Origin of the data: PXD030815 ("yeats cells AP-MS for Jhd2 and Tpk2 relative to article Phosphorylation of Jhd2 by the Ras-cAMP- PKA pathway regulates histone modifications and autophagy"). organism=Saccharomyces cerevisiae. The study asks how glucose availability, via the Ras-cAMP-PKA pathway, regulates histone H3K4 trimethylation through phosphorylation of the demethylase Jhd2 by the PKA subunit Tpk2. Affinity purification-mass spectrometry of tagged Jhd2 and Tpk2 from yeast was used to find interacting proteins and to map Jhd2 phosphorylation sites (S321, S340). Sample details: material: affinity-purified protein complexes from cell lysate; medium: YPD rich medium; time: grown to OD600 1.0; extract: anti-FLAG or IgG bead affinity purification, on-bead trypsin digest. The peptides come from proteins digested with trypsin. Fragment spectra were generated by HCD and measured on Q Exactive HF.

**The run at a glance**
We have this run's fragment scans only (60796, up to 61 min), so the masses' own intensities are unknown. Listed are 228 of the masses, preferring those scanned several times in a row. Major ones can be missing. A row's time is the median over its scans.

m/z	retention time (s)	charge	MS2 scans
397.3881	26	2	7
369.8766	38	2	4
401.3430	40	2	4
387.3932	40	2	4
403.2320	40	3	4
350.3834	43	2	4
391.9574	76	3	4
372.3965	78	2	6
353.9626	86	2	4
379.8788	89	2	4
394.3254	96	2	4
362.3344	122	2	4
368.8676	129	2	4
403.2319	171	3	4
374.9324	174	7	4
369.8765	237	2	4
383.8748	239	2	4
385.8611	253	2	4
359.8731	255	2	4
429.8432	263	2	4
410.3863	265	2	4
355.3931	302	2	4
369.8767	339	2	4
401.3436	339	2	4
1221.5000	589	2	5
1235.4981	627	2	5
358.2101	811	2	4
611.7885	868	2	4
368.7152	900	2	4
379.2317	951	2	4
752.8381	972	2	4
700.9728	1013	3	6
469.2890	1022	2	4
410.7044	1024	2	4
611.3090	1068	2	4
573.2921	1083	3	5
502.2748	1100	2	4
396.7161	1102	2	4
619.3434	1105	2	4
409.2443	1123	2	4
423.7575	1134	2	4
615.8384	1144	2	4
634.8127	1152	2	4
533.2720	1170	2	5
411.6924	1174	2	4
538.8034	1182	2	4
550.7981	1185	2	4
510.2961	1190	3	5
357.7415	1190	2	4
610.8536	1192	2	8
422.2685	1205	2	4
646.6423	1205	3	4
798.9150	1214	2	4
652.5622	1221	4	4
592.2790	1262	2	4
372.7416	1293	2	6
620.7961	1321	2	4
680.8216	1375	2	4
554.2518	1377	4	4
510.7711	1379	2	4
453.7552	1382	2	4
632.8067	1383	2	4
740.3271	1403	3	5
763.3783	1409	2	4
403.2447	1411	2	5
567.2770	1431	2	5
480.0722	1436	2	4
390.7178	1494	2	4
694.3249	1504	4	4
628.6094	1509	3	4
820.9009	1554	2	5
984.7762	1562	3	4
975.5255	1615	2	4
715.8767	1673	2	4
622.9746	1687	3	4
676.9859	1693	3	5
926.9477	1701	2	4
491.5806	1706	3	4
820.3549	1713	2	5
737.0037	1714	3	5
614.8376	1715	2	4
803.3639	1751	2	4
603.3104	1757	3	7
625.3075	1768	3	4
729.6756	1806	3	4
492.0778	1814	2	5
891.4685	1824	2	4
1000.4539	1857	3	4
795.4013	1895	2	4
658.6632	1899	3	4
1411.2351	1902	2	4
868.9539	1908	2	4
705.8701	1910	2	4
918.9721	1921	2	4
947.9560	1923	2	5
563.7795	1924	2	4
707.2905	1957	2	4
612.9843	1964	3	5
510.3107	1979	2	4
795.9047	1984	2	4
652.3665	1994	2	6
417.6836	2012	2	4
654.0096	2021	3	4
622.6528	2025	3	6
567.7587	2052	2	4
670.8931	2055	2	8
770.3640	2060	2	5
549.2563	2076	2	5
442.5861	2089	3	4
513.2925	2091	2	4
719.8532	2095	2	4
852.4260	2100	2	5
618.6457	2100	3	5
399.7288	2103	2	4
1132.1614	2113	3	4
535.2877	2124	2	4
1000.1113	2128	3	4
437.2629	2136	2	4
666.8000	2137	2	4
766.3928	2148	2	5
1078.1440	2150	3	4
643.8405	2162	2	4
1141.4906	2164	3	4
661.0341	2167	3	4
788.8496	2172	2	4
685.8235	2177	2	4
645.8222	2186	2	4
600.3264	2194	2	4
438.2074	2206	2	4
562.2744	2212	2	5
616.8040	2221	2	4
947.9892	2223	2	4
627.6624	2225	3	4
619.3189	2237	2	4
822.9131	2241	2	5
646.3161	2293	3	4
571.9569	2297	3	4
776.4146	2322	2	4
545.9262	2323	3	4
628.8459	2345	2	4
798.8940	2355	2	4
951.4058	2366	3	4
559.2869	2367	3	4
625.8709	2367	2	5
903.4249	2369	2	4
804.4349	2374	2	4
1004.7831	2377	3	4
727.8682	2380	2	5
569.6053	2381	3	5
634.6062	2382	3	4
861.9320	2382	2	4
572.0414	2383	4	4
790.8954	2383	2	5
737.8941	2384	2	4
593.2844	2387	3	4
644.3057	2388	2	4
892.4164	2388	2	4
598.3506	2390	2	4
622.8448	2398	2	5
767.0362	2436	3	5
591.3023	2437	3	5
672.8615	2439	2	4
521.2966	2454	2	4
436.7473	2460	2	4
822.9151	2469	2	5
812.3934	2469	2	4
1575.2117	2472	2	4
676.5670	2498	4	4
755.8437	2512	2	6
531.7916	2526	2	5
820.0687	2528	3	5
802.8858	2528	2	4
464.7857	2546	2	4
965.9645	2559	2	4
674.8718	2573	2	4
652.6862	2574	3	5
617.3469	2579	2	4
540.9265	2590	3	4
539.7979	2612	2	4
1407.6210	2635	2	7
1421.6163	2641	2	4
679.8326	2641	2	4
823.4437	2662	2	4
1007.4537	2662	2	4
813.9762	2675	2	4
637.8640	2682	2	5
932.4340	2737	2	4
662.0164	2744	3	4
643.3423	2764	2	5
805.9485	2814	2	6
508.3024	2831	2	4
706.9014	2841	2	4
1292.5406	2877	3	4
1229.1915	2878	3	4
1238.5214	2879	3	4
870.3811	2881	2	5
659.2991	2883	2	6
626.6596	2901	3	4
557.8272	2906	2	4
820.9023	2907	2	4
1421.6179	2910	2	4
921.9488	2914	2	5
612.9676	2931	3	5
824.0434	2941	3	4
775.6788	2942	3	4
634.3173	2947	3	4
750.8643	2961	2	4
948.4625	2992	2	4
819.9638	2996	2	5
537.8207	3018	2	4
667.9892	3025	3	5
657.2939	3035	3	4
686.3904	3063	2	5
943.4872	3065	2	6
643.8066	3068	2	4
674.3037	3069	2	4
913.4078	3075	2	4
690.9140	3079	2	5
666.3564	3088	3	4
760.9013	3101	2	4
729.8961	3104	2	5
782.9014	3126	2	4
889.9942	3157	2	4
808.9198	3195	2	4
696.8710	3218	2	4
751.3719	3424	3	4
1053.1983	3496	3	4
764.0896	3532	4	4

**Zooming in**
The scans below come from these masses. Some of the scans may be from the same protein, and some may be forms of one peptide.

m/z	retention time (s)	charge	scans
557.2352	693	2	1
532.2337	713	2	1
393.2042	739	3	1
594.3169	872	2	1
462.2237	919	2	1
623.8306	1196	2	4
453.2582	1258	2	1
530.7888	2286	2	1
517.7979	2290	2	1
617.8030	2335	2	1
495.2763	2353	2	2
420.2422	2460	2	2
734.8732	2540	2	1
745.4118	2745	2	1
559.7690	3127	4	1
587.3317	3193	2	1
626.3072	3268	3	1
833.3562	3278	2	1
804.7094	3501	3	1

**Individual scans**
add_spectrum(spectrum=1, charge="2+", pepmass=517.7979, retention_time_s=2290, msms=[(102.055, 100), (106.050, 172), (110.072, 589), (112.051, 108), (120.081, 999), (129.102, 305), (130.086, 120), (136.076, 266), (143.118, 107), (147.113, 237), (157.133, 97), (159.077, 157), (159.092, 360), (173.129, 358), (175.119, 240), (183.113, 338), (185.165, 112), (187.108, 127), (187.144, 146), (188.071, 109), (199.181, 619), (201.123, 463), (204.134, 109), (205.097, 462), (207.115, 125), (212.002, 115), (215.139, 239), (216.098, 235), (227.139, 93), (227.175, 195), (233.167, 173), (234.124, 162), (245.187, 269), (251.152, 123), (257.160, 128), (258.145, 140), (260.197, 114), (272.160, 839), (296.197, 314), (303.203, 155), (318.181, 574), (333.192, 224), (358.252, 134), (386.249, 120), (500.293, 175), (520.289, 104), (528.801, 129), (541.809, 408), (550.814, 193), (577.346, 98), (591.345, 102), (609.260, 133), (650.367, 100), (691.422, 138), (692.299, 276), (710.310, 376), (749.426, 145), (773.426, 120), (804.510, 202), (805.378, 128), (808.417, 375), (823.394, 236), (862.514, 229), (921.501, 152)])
Rank 1: LLDFNTALK
Estimated confidence: 0.60
Alternatives: something else (prob. 0.40)
Fragment assignments: 120.081 [immonium F], 129.102 [y1-H2O], 130.086 [y1-NH3], 147.113 [y1], 199.181 [a2], 227.175 [b2], 260.197 [y2], 808.417 [y7], 921.501 [y8]

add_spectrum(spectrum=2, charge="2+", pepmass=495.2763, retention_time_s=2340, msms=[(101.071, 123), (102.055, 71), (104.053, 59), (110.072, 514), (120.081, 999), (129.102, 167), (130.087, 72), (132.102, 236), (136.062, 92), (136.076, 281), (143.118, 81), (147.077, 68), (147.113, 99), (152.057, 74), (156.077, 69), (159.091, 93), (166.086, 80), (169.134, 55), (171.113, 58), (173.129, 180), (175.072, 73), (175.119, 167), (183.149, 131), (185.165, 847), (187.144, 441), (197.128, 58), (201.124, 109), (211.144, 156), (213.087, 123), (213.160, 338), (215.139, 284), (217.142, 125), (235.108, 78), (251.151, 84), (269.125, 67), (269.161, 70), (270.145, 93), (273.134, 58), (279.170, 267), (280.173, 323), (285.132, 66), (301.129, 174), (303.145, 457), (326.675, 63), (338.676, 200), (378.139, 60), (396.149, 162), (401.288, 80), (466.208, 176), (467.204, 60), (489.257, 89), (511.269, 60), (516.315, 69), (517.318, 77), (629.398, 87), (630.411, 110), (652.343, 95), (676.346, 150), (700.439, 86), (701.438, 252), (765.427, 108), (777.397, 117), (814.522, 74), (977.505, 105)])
Rank 1: LVTC(cam)DLLR
Estimated confidence: 0.98
Fragment assignments: 175.119 [y1], 185.165 [a2], 213.160 [b2], 338.676 [y5²⁺], 401.288 [y3], 516.315 [y4], 676.346 [y5], 777.397 [y6]

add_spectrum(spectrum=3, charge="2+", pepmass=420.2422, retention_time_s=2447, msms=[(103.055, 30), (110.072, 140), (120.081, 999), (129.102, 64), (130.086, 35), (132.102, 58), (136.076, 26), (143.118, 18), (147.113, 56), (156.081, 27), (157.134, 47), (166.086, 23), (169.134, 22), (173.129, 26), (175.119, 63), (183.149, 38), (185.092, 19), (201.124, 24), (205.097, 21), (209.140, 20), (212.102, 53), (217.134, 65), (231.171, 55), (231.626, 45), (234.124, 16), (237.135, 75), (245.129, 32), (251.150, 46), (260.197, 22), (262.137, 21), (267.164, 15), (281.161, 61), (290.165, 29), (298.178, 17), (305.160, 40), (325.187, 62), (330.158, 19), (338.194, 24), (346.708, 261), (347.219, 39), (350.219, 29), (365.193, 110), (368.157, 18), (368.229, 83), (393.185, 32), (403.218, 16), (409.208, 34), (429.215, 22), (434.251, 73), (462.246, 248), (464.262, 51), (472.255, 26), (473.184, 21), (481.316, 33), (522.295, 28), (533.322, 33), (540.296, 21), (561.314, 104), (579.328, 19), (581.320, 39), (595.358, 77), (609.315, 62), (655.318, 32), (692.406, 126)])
Rank 1: FPNLHVL
Estimated confidence: 0.99
Fragment assignments: 110.072 [immonium H], 120.081 [immonium F], 132.102 [y1], 209.140 [int HV-CO], 212.102 [int PN], 217.134 [a2], 231.171 [y2], 237.135 [int HV], 245.129 [b2], 251.150 [int LH], 298.178 [y5²⁺], 305.160 [b5²⁺], 325.187 [int PNL], 338.194 [y6-NH3²⁺], 346.708 [y6²⁺], 350.219 [y3-H2O], 365.193 [int NLH], 368.229 [y3], 462.246 [int PNLH], 464.262 [int NLHV], 472.255 [b4], 481.316 [y4], 561.314 [int PNLHV], 581.320 [a5], 595.358 [y5], 609.315 [b5], 692.406 [y6]

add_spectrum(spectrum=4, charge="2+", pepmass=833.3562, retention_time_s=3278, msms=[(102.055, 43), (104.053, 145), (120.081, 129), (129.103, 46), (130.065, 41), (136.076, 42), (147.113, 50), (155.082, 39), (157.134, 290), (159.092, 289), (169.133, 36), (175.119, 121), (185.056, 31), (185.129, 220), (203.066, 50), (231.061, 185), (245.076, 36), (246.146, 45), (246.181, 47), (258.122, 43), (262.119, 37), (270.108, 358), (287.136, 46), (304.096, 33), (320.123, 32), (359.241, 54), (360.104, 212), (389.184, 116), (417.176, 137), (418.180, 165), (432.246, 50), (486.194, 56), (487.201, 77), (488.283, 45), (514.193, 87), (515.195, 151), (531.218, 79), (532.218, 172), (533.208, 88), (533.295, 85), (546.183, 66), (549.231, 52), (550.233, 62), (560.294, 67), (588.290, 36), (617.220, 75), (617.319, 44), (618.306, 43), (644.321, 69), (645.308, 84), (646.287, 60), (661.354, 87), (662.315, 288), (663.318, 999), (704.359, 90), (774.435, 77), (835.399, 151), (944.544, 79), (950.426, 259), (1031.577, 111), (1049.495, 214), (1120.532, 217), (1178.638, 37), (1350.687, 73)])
Rank 1: DDEWAVDMSEEAIR
Estimated confidence: 0.99
Fragment assignments: 102.055 [immonium E], 104.053 [immonium M], 159.092 [immonium W], 175.119 [y1], 203.066 [a2], 231.061 [b2], 359.241 [y3], 360.104 [b3], 488.283 [y4], 546.183 [b4], 617.220 [b5], 704.359 [y6], 835.399 [y7], 950.426 [y8], 1049.495 [y9], 1120.532 [y10]

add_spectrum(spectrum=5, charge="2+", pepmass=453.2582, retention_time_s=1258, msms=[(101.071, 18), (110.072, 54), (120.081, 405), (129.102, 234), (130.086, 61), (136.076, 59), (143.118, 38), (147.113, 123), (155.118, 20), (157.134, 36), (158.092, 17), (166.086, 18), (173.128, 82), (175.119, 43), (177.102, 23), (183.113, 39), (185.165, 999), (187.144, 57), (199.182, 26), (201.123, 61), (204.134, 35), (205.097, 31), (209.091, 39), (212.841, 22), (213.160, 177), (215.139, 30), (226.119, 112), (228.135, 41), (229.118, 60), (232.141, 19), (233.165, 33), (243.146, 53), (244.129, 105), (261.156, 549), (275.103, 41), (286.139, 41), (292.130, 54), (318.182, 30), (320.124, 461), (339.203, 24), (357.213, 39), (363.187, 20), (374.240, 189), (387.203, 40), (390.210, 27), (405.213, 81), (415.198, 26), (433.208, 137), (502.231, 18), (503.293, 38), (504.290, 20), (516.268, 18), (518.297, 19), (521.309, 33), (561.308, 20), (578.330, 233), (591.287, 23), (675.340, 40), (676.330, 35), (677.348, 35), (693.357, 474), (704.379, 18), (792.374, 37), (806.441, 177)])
Rank 1: VLDGFINK
Estimated confidence: 0.99
Fragment assignments: 120.081 [immonium F], 129.102 [y1-H2O], 130.086 [y1-NH3], 147.113 [y1], 177.102 [int GF-CO], 185.165 [a2], 201.123 [int LD-CO], 205.097 [int GF], 213.160 [b2], 228.135 [int IN], 229.118 [int LD], 243.146 [y2-H2O], 244.129 [y2-NH3], 261.156 [y2], 286.139 [int LDG], 318.182 [int GFI], 320.124 [int DGF], 357.213 [y3-NH3], 374.240 [y3], 433.208 [int LDGF], 521.309 [y4], 561.308 [y5-NH3], 578.330 [y5], 675.340 [y6-H2O], 676.330 [y6-NH3], 693.357 [y6], 806.441 [y7]

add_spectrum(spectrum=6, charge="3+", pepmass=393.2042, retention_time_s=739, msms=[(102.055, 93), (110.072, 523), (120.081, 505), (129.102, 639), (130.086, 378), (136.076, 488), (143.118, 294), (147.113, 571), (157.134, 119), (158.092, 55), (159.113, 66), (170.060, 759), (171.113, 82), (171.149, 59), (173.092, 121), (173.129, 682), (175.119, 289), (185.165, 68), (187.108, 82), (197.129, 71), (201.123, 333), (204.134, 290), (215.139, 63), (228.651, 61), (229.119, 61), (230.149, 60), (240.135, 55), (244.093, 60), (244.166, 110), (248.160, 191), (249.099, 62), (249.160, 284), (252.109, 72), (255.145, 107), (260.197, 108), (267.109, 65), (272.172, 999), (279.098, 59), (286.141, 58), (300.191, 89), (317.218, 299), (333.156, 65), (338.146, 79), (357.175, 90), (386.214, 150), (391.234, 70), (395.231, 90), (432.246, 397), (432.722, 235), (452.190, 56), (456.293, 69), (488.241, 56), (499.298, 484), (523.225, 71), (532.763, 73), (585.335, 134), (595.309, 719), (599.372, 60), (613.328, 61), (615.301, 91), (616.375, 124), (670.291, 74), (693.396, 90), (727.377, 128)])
Rank 1: IAEHNAFFTK
Estimated confidence: 0.99
Fragment assignments: 102.055 [immonium E], 110.072 [immonium H], 120.081 [immonium F], 129.102 [y1-H2O], 130.086 [y1-NH3], 147.113 [y1], 157.134 [a2], 230.149 [y2-H2O], 248.160 [y2], 333.156 [int NAF], 338.146 [int AEH], 395.231 [y3], 432.722 [y7²⁺], 452.190 [int AEHN], 488.241 [y8-H2O²⁺], 532.763 [y9²⁺], 613.328 [y5], 727.377 [y6]

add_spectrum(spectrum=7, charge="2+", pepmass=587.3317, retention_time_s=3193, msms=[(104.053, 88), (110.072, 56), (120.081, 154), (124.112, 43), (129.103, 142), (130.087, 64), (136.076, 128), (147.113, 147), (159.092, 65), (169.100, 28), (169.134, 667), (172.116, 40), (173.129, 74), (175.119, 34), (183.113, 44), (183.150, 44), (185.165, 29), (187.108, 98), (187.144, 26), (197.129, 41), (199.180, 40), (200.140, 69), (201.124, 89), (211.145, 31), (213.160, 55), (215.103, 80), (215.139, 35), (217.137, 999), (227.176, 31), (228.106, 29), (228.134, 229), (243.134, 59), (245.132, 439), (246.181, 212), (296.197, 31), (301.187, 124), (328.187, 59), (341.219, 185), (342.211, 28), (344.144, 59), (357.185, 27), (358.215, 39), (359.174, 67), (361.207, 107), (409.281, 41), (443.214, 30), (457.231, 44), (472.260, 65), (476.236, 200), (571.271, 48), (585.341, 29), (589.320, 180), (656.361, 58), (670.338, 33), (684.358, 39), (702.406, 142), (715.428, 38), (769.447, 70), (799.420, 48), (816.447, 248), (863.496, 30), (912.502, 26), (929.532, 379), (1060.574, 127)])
Rank 1: IMLNLIDDVK
Estimated confidence: 0.99
Fragment assignments: 104.053 [immonium M], 129.103 [y1-H2O], 130.087 [y1-NH3], 147.113 [y1], 187.108 [int DV-CO], 199.180 [int LI-CO], 200.140 [int LN-CO], 215.103 [int DV], 217.137 [a2], 227.176 [int LI], 228.134 [int LN], 245.132 [b2], 246.181 [y2], 341.219 [int LNL], 344.144 [int IDD], 358.215 [b3], 359.174 [int MLN], 361.207 [y3], 443.214 [int IDDV], 457.231 [int LIDD], 472.260 [b4], 476.236 [y4], 585.341 [b5], 589.320 [y5], 702.406 [y6], 799.420 [y7-NH3], 816.447 [y7], 912.502 [y8-NH3], 929.532 [y8], 1060.574 [y9]

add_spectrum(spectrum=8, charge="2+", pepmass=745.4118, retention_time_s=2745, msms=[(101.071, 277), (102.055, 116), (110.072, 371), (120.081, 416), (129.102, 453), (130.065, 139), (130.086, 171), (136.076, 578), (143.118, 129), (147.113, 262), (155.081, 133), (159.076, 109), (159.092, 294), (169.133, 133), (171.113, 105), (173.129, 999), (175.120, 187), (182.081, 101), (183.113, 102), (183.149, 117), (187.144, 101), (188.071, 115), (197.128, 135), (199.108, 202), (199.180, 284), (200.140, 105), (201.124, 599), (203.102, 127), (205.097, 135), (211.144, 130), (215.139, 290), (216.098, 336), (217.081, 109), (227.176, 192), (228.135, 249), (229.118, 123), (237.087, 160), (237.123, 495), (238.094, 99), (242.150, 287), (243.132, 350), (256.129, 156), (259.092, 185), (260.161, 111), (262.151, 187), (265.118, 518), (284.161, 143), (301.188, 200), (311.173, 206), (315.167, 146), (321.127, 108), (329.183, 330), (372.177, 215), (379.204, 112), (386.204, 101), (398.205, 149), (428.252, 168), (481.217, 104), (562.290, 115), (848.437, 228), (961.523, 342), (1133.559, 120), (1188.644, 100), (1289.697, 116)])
Rank 1: SITGGIIEETSAAIK
Estimated confidence: 0.80
Alternatives: something else (prob. 0.20)
Fragment assignments: 102.055 [immonium E], 129.102 [y1-H2O], 130.086 [y1-NH3], 147.113 [y1], 173.129 [a2], 183.113 [b2-H2O], 201.124 [b2], 216.098 [int TGG], 228.135 [int GGI], 284.161 [b3-H2O], 329.183 [int ITGG], 372.177 [int IEE], 398.205 [b5-H2O], 848.437 [y8], 961.523 [y9], 1188.644 [y12], 1289.697 [y13]

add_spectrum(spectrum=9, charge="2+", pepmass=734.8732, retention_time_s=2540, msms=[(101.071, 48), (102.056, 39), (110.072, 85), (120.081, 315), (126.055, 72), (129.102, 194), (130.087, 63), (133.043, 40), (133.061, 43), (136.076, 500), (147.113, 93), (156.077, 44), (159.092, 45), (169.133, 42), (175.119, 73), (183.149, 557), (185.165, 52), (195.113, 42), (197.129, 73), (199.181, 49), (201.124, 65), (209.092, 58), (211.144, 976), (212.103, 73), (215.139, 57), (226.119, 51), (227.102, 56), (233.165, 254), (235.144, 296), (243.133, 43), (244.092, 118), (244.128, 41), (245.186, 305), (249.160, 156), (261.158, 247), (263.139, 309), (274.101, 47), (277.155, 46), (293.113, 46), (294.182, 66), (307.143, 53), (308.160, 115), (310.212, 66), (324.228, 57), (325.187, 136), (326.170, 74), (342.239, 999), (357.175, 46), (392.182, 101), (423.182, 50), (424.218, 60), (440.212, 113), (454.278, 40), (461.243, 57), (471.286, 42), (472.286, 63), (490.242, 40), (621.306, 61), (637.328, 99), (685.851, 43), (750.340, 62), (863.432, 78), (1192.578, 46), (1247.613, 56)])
Rank 1: LYDTLLESNLC(cam)K
Estimated confidence: 0.90
Fragment assignments: 102.056 [immonium E], 129.102 [y1-H2O], 130.087 [y1-NH3], 133.043 [immonium C(cam)], 136.076 [immonium Y], 147.113 [y1], 249.160 [a2], 277.155 [b2], 307.143 [y2], 392.182 [b3], 621.306 [y5], 750.340 [y6], 863.432 [y7], 1192.578 [y10]

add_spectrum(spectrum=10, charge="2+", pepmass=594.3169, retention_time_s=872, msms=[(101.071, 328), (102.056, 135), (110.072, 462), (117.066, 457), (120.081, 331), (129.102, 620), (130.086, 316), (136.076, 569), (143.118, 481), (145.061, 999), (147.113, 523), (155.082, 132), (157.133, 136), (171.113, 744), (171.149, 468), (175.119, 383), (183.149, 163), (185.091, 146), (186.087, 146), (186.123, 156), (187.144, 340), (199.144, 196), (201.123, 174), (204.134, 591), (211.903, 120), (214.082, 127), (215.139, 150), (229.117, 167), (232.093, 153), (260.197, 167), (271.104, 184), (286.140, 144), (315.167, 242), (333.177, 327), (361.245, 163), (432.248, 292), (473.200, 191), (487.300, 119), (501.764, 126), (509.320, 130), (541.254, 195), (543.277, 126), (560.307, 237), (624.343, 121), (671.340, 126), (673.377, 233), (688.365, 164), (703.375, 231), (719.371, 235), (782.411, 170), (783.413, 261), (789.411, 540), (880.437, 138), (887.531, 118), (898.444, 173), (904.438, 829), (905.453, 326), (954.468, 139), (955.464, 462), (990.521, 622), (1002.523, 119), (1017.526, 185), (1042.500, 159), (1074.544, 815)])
Rank 1: IGLDTQQVEGK
Estimated confidence: 0.99
Fragment assignments: 101.071 [immonium Q], 102.056 [immonium E], 129.102 [y1-H2O], 130.086 [y1-NH3], 143.118 [a2], 147.113 [y1], 171.113 [b2], 186.123 [y2-H2O], 204.134 [y2], 286.140 [int GLD], 315.167 [y3-H2O], 333.177 [y3], 432.248 [y4], 473.200 [int DTQQ], 543.277 [y5-NH3], 560.307 [y5], 671.340 [y6-NH3], 688.365 [y6], 789.411 [y7], 904.438 [y8], 1017.526 [y9], 1074.544 [y10]

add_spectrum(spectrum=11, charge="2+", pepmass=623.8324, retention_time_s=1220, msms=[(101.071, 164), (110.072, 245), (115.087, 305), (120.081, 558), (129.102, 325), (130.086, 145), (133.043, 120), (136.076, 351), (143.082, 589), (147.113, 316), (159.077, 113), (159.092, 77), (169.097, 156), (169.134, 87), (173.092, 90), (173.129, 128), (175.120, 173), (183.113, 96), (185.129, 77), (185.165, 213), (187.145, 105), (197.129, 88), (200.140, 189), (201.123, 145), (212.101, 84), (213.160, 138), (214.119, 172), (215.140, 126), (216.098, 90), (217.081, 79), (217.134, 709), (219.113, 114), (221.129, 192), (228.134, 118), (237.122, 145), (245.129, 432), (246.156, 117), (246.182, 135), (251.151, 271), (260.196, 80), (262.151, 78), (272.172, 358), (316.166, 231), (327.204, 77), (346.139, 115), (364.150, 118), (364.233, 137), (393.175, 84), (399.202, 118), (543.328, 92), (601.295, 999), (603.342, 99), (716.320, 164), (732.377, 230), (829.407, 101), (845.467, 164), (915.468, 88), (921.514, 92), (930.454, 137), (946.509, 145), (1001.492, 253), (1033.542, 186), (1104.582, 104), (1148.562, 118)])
Rank 1: AAASTLEDIEVK
Estimated confidence: 0.99
Fragment assignments: 115.087 [a2], 129.102 [y1-H2O], 130.086 [y1-NH3], 143.082 [b2], 147.113 [y1], 214.119 [b3], 246.182 [y2], 603.342 [y5], 732.377 [y6], 845.467 [y7], 946.509 [y8], 1001.492 [b10], 1033.542 [y9], 1104.582 [y10]

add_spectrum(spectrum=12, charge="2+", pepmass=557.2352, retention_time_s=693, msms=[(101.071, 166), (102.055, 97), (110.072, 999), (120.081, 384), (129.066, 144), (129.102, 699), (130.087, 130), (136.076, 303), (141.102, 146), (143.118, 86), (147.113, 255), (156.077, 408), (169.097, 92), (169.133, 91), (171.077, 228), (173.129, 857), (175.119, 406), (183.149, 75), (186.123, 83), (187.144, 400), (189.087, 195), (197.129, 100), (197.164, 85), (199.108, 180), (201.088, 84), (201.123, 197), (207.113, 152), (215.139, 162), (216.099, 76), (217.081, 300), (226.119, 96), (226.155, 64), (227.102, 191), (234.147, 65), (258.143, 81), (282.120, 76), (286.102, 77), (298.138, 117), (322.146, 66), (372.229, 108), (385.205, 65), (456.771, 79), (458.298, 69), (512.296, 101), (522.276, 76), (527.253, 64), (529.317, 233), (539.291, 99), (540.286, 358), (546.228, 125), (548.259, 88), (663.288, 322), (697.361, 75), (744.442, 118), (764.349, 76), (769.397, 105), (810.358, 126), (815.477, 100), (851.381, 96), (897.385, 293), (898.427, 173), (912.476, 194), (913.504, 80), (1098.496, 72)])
Rank 1: TDSFS(fo)C(cam)NVR
Estimated confidence: 0.90
Fragment assignments: 120.081 [immonium F], 175.119 [y1], 189.087 [a2], 217.081 [b2], 286.102 [b3-H2O], 548.259 [y4], 663.288 [y5], 810.358 [y6], 897.385 [y7]

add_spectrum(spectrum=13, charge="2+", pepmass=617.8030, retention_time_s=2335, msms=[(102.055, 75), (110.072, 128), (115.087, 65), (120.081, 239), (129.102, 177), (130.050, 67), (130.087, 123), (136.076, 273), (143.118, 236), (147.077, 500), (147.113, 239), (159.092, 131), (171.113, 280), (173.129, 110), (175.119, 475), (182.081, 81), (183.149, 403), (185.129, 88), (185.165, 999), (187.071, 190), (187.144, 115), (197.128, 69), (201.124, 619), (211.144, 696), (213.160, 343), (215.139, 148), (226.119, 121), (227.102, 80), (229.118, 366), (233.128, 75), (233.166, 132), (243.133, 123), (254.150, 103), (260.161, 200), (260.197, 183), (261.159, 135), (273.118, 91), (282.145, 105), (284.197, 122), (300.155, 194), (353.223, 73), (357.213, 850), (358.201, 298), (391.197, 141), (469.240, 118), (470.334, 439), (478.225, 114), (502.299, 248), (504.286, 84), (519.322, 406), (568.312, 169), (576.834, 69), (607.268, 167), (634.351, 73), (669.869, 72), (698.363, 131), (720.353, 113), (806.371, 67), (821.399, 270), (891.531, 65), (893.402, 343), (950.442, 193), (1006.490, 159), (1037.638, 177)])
Rank 1: DIISEEEIMR
Estimated confidence: 0.70
Alternatives: something else (prob. 0.30)
Fragment assignments: 102.055 [immonium E], 175.119 [y1], 201.124 [a2], 229.118 [b2], 806.371 [y6], 893.402 [y7], 1006.490 [y8]

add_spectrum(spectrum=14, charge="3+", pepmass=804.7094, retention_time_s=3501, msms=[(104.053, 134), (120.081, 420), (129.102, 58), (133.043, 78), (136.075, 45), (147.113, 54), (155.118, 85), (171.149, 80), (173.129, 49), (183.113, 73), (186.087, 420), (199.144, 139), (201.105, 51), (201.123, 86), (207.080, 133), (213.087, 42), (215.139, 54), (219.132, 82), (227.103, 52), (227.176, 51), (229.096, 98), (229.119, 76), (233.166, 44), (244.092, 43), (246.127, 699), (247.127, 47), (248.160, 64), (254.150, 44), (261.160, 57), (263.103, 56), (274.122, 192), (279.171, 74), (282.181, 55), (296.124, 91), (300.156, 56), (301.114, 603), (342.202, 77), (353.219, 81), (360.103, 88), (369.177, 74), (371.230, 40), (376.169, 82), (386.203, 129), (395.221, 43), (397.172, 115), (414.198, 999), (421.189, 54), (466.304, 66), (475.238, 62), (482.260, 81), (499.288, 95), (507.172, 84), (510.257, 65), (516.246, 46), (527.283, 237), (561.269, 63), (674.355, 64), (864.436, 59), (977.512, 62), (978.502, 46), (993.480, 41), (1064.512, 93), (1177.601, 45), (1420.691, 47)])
Rank 1: C(cam)LFDEDIVNEIAEHNAFFTK
Estimated confidence: 0.99
Fragment assignments: 120.081 [immonium F], 129.102 [y1-H2O], 133.043 [a1], 147.113 [y1], 246.127 [a2], 248.160 [y2], 274.122 [b2], 360.103 [int DED], 421.189 [b3], 507.172 [int FDED], 864.436 [y7], 993.480 [y8], 1064.512 [y9], 1177.601 [y10], 1420.691 [y12]

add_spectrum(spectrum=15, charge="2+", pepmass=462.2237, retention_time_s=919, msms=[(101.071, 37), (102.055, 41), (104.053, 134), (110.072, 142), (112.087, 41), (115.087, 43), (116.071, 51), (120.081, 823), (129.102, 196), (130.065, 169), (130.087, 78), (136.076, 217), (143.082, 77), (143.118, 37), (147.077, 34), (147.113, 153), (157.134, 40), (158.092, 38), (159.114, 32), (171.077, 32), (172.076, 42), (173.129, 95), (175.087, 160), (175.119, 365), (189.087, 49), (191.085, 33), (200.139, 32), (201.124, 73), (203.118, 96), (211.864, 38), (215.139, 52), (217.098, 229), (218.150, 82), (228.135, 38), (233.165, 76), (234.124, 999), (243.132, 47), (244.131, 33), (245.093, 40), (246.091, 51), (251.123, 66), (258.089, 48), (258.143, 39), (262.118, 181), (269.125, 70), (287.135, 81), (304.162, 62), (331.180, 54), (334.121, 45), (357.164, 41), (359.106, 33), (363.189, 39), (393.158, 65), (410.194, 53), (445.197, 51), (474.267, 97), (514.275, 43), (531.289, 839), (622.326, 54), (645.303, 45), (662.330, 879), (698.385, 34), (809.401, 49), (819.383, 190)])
Rank 1: NFMGGIER
Estimated confidence: 0.99
Fragment assignments: 102.055 [immonium E], 104.053 [immonium M], 112.087 [immonium R-NH3], 120.081 [immonium F], 158.092 [y1-NH3], 175.119 [y1], 215.139 [int IE-CO], 228.135 [int GGI], 234.124 [a2], 243.132 [int IE], 245.093 [b2-NH3], 246.091 [int MGG], 262.118 [b2], 287.135 [y2-NH3], 304.162 [y2], 393.158 [b3], 474.267 [y4], 531.289 [y5], 645.303 [y6-NH3], 662.330 [y6], 809.401 [y7]

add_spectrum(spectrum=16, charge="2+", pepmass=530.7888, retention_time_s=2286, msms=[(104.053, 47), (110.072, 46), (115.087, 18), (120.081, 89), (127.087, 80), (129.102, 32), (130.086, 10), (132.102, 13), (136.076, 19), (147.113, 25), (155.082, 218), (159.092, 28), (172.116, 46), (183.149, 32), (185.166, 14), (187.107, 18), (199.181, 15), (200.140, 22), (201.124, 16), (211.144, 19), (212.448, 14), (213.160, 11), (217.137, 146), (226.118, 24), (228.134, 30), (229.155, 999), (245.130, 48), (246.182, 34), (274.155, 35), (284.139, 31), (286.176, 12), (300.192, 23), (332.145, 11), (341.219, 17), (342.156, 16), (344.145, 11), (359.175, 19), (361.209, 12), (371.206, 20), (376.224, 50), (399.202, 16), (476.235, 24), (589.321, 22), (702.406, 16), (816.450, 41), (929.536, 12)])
Relative to scan 7, this peptide measures about 113.09 Da lighter. Recurring here: scan 7's y1, y2, y3, y4, y5, y6, y7 and y8. Moved by the same mass: that scan's b3 to 245.130 (b2 here), b4 to 359.175 (b3 here).
Rank 1: MLNLIDDVK
Estimated confidence: 0.99
Fragment assignments: 104.053 [immonium M], 129.102 [y1-H2O], 130.086 [y1-NH3], 147.113 [y1], 200.140 [int LN-CO], 217.137 [a2], 228.134 [int LN], 229.155 [y2-NH3], 245.130 [b2], 246.182 [y2], 341.219 [int LNL], 344.145 [int IDD], 359.175 [b3], 361.209 [y3], 476.235 [y4], 589.321 [y5], 702.406 [y6], 816.450 [y7], 929.536 [y8]

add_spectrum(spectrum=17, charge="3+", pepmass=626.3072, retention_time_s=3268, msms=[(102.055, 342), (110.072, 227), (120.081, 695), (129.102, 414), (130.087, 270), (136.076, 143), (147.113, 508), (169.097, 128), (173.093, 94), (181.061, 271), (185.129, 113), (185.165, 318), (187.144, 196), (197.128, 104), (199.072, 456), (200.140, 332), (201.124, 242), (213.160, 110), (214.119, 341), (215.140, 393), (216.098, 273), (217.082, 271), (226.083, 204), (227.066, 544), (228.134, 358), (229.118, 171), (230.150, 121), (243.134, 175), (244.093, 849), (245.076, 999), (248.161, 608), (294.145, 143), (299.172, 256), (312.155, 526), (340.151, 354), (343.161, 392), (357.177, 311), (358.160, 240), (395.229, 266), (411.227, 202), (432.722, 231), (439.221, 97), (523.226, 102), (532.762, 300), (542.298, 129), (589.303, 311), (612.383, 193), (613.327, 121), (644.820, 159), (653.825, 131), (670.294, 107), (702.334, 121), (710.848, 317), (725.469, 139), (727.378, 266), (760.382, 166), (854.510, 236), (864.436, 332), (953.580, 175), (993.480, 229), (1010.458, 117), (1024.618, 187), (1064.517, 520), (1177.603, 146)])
Relative to scan 14, this peptide measures about 535.21 Da lighter. Recurring here: that scan's y1, y2, y7, y8, y9 and y10.
Rank 1: EDIVNEIAEHNAFFTK
Estimated confidence: 0.99
Fragment assignments: 102.055 [a1], 110.072 [immonium H], 120.081 [immonium F], 129.102 [y1-H2O], 130.087 [y1-NH3], 147.113 [y1], 185.129 [int IA], 185.165 [int IV-CO], 201.124 [int DI-CO], 213.160 [int IV], 214.119 [int VN], 215.140 [int EI-CO], 216.098 [int NE-CO], 217.082 [a2], 226.083 [int NE-H2O], 227.066 [b2-H2O], 229.118 [int DI], 230.150 [y2-H2O], 243.134 [int EI], 244.093 [int NE], 245.076 [b2], 248.161 [y2], 340.151 [b3-H2O], 343.161 [int VNE], 357.177 [int NEI], 358.160 [b3], 395.229 [y3], 432.722 [y7²⁺], 439.221 [b4-H2O], 532.762 [y9²⁺], 542.298 [y4], 589.303 [y10²⁺], 644.820 [y11-H2O²⁺], 653.825 [y11²⁺], 702.334 [y12-NH3²⁺], 710.848 [y12²⁺], 727.378 [y6], 760.382 [y13²⁺], 864.436 [y7], 993.480 [y8], 1064.517 [y9], 1177.603 [y10]

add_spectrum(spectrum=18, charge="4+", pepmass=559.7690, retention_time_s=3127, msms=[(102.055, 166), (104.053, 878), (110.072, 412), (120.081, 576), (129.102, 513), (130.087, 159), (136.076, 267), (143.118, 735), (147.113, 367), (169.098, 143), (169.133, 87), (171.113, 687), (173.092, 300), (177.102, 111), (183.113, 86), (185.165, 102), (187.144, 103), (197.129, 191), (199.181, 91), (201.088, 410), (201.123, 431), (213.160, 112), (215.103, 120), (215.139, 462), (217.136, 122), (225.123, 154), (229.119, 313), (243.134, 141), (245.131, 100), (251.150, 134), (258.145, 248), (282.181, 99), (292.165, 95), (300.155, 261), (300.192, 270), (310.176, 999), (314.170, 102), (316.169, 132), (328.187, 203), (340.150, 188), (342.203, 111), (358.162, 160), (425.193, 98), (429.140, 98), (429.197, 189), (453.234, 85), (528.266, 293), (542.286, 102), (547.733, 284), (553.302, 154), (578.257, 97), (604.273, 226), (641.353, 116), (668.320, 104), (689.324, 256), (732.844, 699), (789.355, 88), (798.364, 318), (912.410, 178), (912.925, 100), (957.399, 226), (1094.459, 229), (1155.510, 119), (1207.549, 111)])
Rank 1: VAELDLMSGILHC(cam)EDKDYK
Estimated confidence: 0.99
Fragment assignments: 102.055 [immonium E], 104.053 [immonium M], 110.072 [immonium H], 129.102 [y1-H2O], 130.087 [y1-NH3], 136.076 [immonium Y], 143.118 [a2], 147.113 [y1], 171.113 [b2], 173.092 [int AE-CO], 201.088 [int AE], 201.123 [int LD-CO], 215.139 [int EL-CO], 217.136 [int LM-CO], 225.123 [int EL-H2O], 229.119 [int LD], 243.134 [int EL], 245.131 [int LM], 251.150 [int LH], 258.145 [int SGI], 292.165 [y2-H2O], 300.155 [b3], 310.176 [y2], 314.170 [int AEL], 340.150 [int ELD-H2O], 342.203 [int LDL], 358.162 [int ELD], 429.197 [int AELD], 528.266 [b5], 547.733 [y8²⁺], 553.302 [y4], 604.273 [y9²⁺], 641.353 [b6], 668.320 [y5], 689.324 [y11²⁺], 732.844 [y12²⁺], 789.355 [y13-H2O²⁺], 798.364 [y13²⁺], 957.399 [y7], 1094.459 [y8], 1207.549 [y9]

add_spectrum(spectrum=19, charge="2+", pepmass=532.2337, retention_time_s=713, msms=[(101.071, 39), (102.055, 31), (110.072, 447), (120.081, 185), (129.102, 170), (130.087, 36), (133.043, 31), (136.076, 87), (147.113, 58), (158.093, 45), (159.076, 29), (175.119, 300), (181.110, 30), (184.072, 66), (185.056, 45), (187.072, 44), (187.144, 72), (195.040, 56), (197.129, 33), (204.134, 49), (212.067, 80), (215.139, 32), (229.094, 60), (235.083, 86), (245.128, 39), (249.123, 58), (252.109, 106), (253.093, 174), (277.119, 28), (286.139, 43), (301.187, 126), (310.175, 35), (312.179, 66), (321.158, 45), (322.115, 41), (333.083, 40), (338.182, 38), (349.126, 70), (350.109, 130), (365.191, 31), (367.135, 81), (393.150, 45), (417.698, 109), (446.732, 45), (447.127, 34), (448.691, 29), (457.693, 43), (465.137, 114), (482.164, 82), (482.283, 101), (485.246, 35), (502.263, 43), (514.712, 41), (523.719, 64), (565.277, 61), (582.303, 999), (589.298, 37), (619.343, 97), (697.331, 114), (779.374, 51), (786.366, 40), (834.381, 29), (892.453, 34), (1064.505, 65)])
Rank 1: DNHDPFYR
Estimated confidence: 0.99
Fragment assignments: 110.072 [immonium H], 120.081 [immonium F], 136.076 [immonium Y], 158.093 [y1-NH3], 175.119 [y1], 212.067 [b2-H2O], 245.128 [int PF], 252.109 [int NH], 253.093 [int HD], 321.158 [y2-NH3], 338.182 [y2], 349.126 [b3-H2O], 350.109 [b3-NH3], 367.135 [b3], 417.698 [y6²⁺], 465.137 [b4-NH3], 482.164 [b4], 485.246 [y3], 523.719 [parent-NH3²⁺], 565.277 [y4-NH3], 582.303 [y4], 697.331 [y5], 834.381 [y6]

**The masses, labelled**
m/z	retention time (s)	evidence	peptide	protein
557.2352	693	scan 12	TDSFS(fo)C(cam)NVR	-
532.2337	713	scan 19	DNHDPFYR	TIF5
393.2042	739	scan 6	IAEHNAFFTK	TIF5
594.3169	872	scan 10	IGLDTQQVEGK	RPN6
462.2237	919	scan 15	NFMGGIER	TIF5
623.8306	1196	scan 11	AAASTLEDIEVK	TIF5
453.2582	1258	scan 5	VLDGFINK	TIF5
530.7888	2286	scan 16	MLNLIDDVK	RPN6
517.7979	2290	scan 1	LLDFNTALK (uncertain)	RPN6, if the peptide is right
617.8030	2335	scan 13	DIISEEEIMR (uncertain)	TIF5, if the peptide is right
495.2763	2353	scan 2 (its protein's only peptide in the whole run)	LVTC(cam)DLLR	MLH1 (rests on one peptide)
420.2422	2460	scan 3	FPNLHVL	RNA1
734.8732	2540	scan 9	LYDTLLESNLC(cam)K	RPN6
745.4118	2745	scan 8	SITGGIIEETSAAIK (uncertain)	RRP43, if the peptide is right
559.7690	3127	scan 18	VAELDLMSGILHC(cam)EDKDYK	RPN6
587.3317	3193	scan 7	IMLNLIDDVK	RPN6
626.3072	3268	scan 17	EDIVNEIAEHNAFFTK	TIF5
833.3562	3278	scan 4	DDEWAVDMSEEAIR	TIF5
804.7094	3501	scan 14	C(cam)LFDEDIVNEIAEHNAFFTK	TIF5

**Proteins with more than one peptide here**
- Scans 4, 5, 6, 11, 14, 15, 17 and 19: 8 peptides of Eukaryotic translation initiation factor 5 (TIF5, P38431). These scans cover residues 8-15, 88-95, 208-233, 294-313 and 323-330 of its 405 residues. Scan 13 may belong here too.
- Scans 7, 9, 10, 16 and 18: 5 peptides of 26S proteasome regulatory subunit RPN6 (RPN6, Q12377). These scans cover residues 215-233, 270-279, 338-349 and 366-376 of its 434 residues. Scan 1 may belong here too.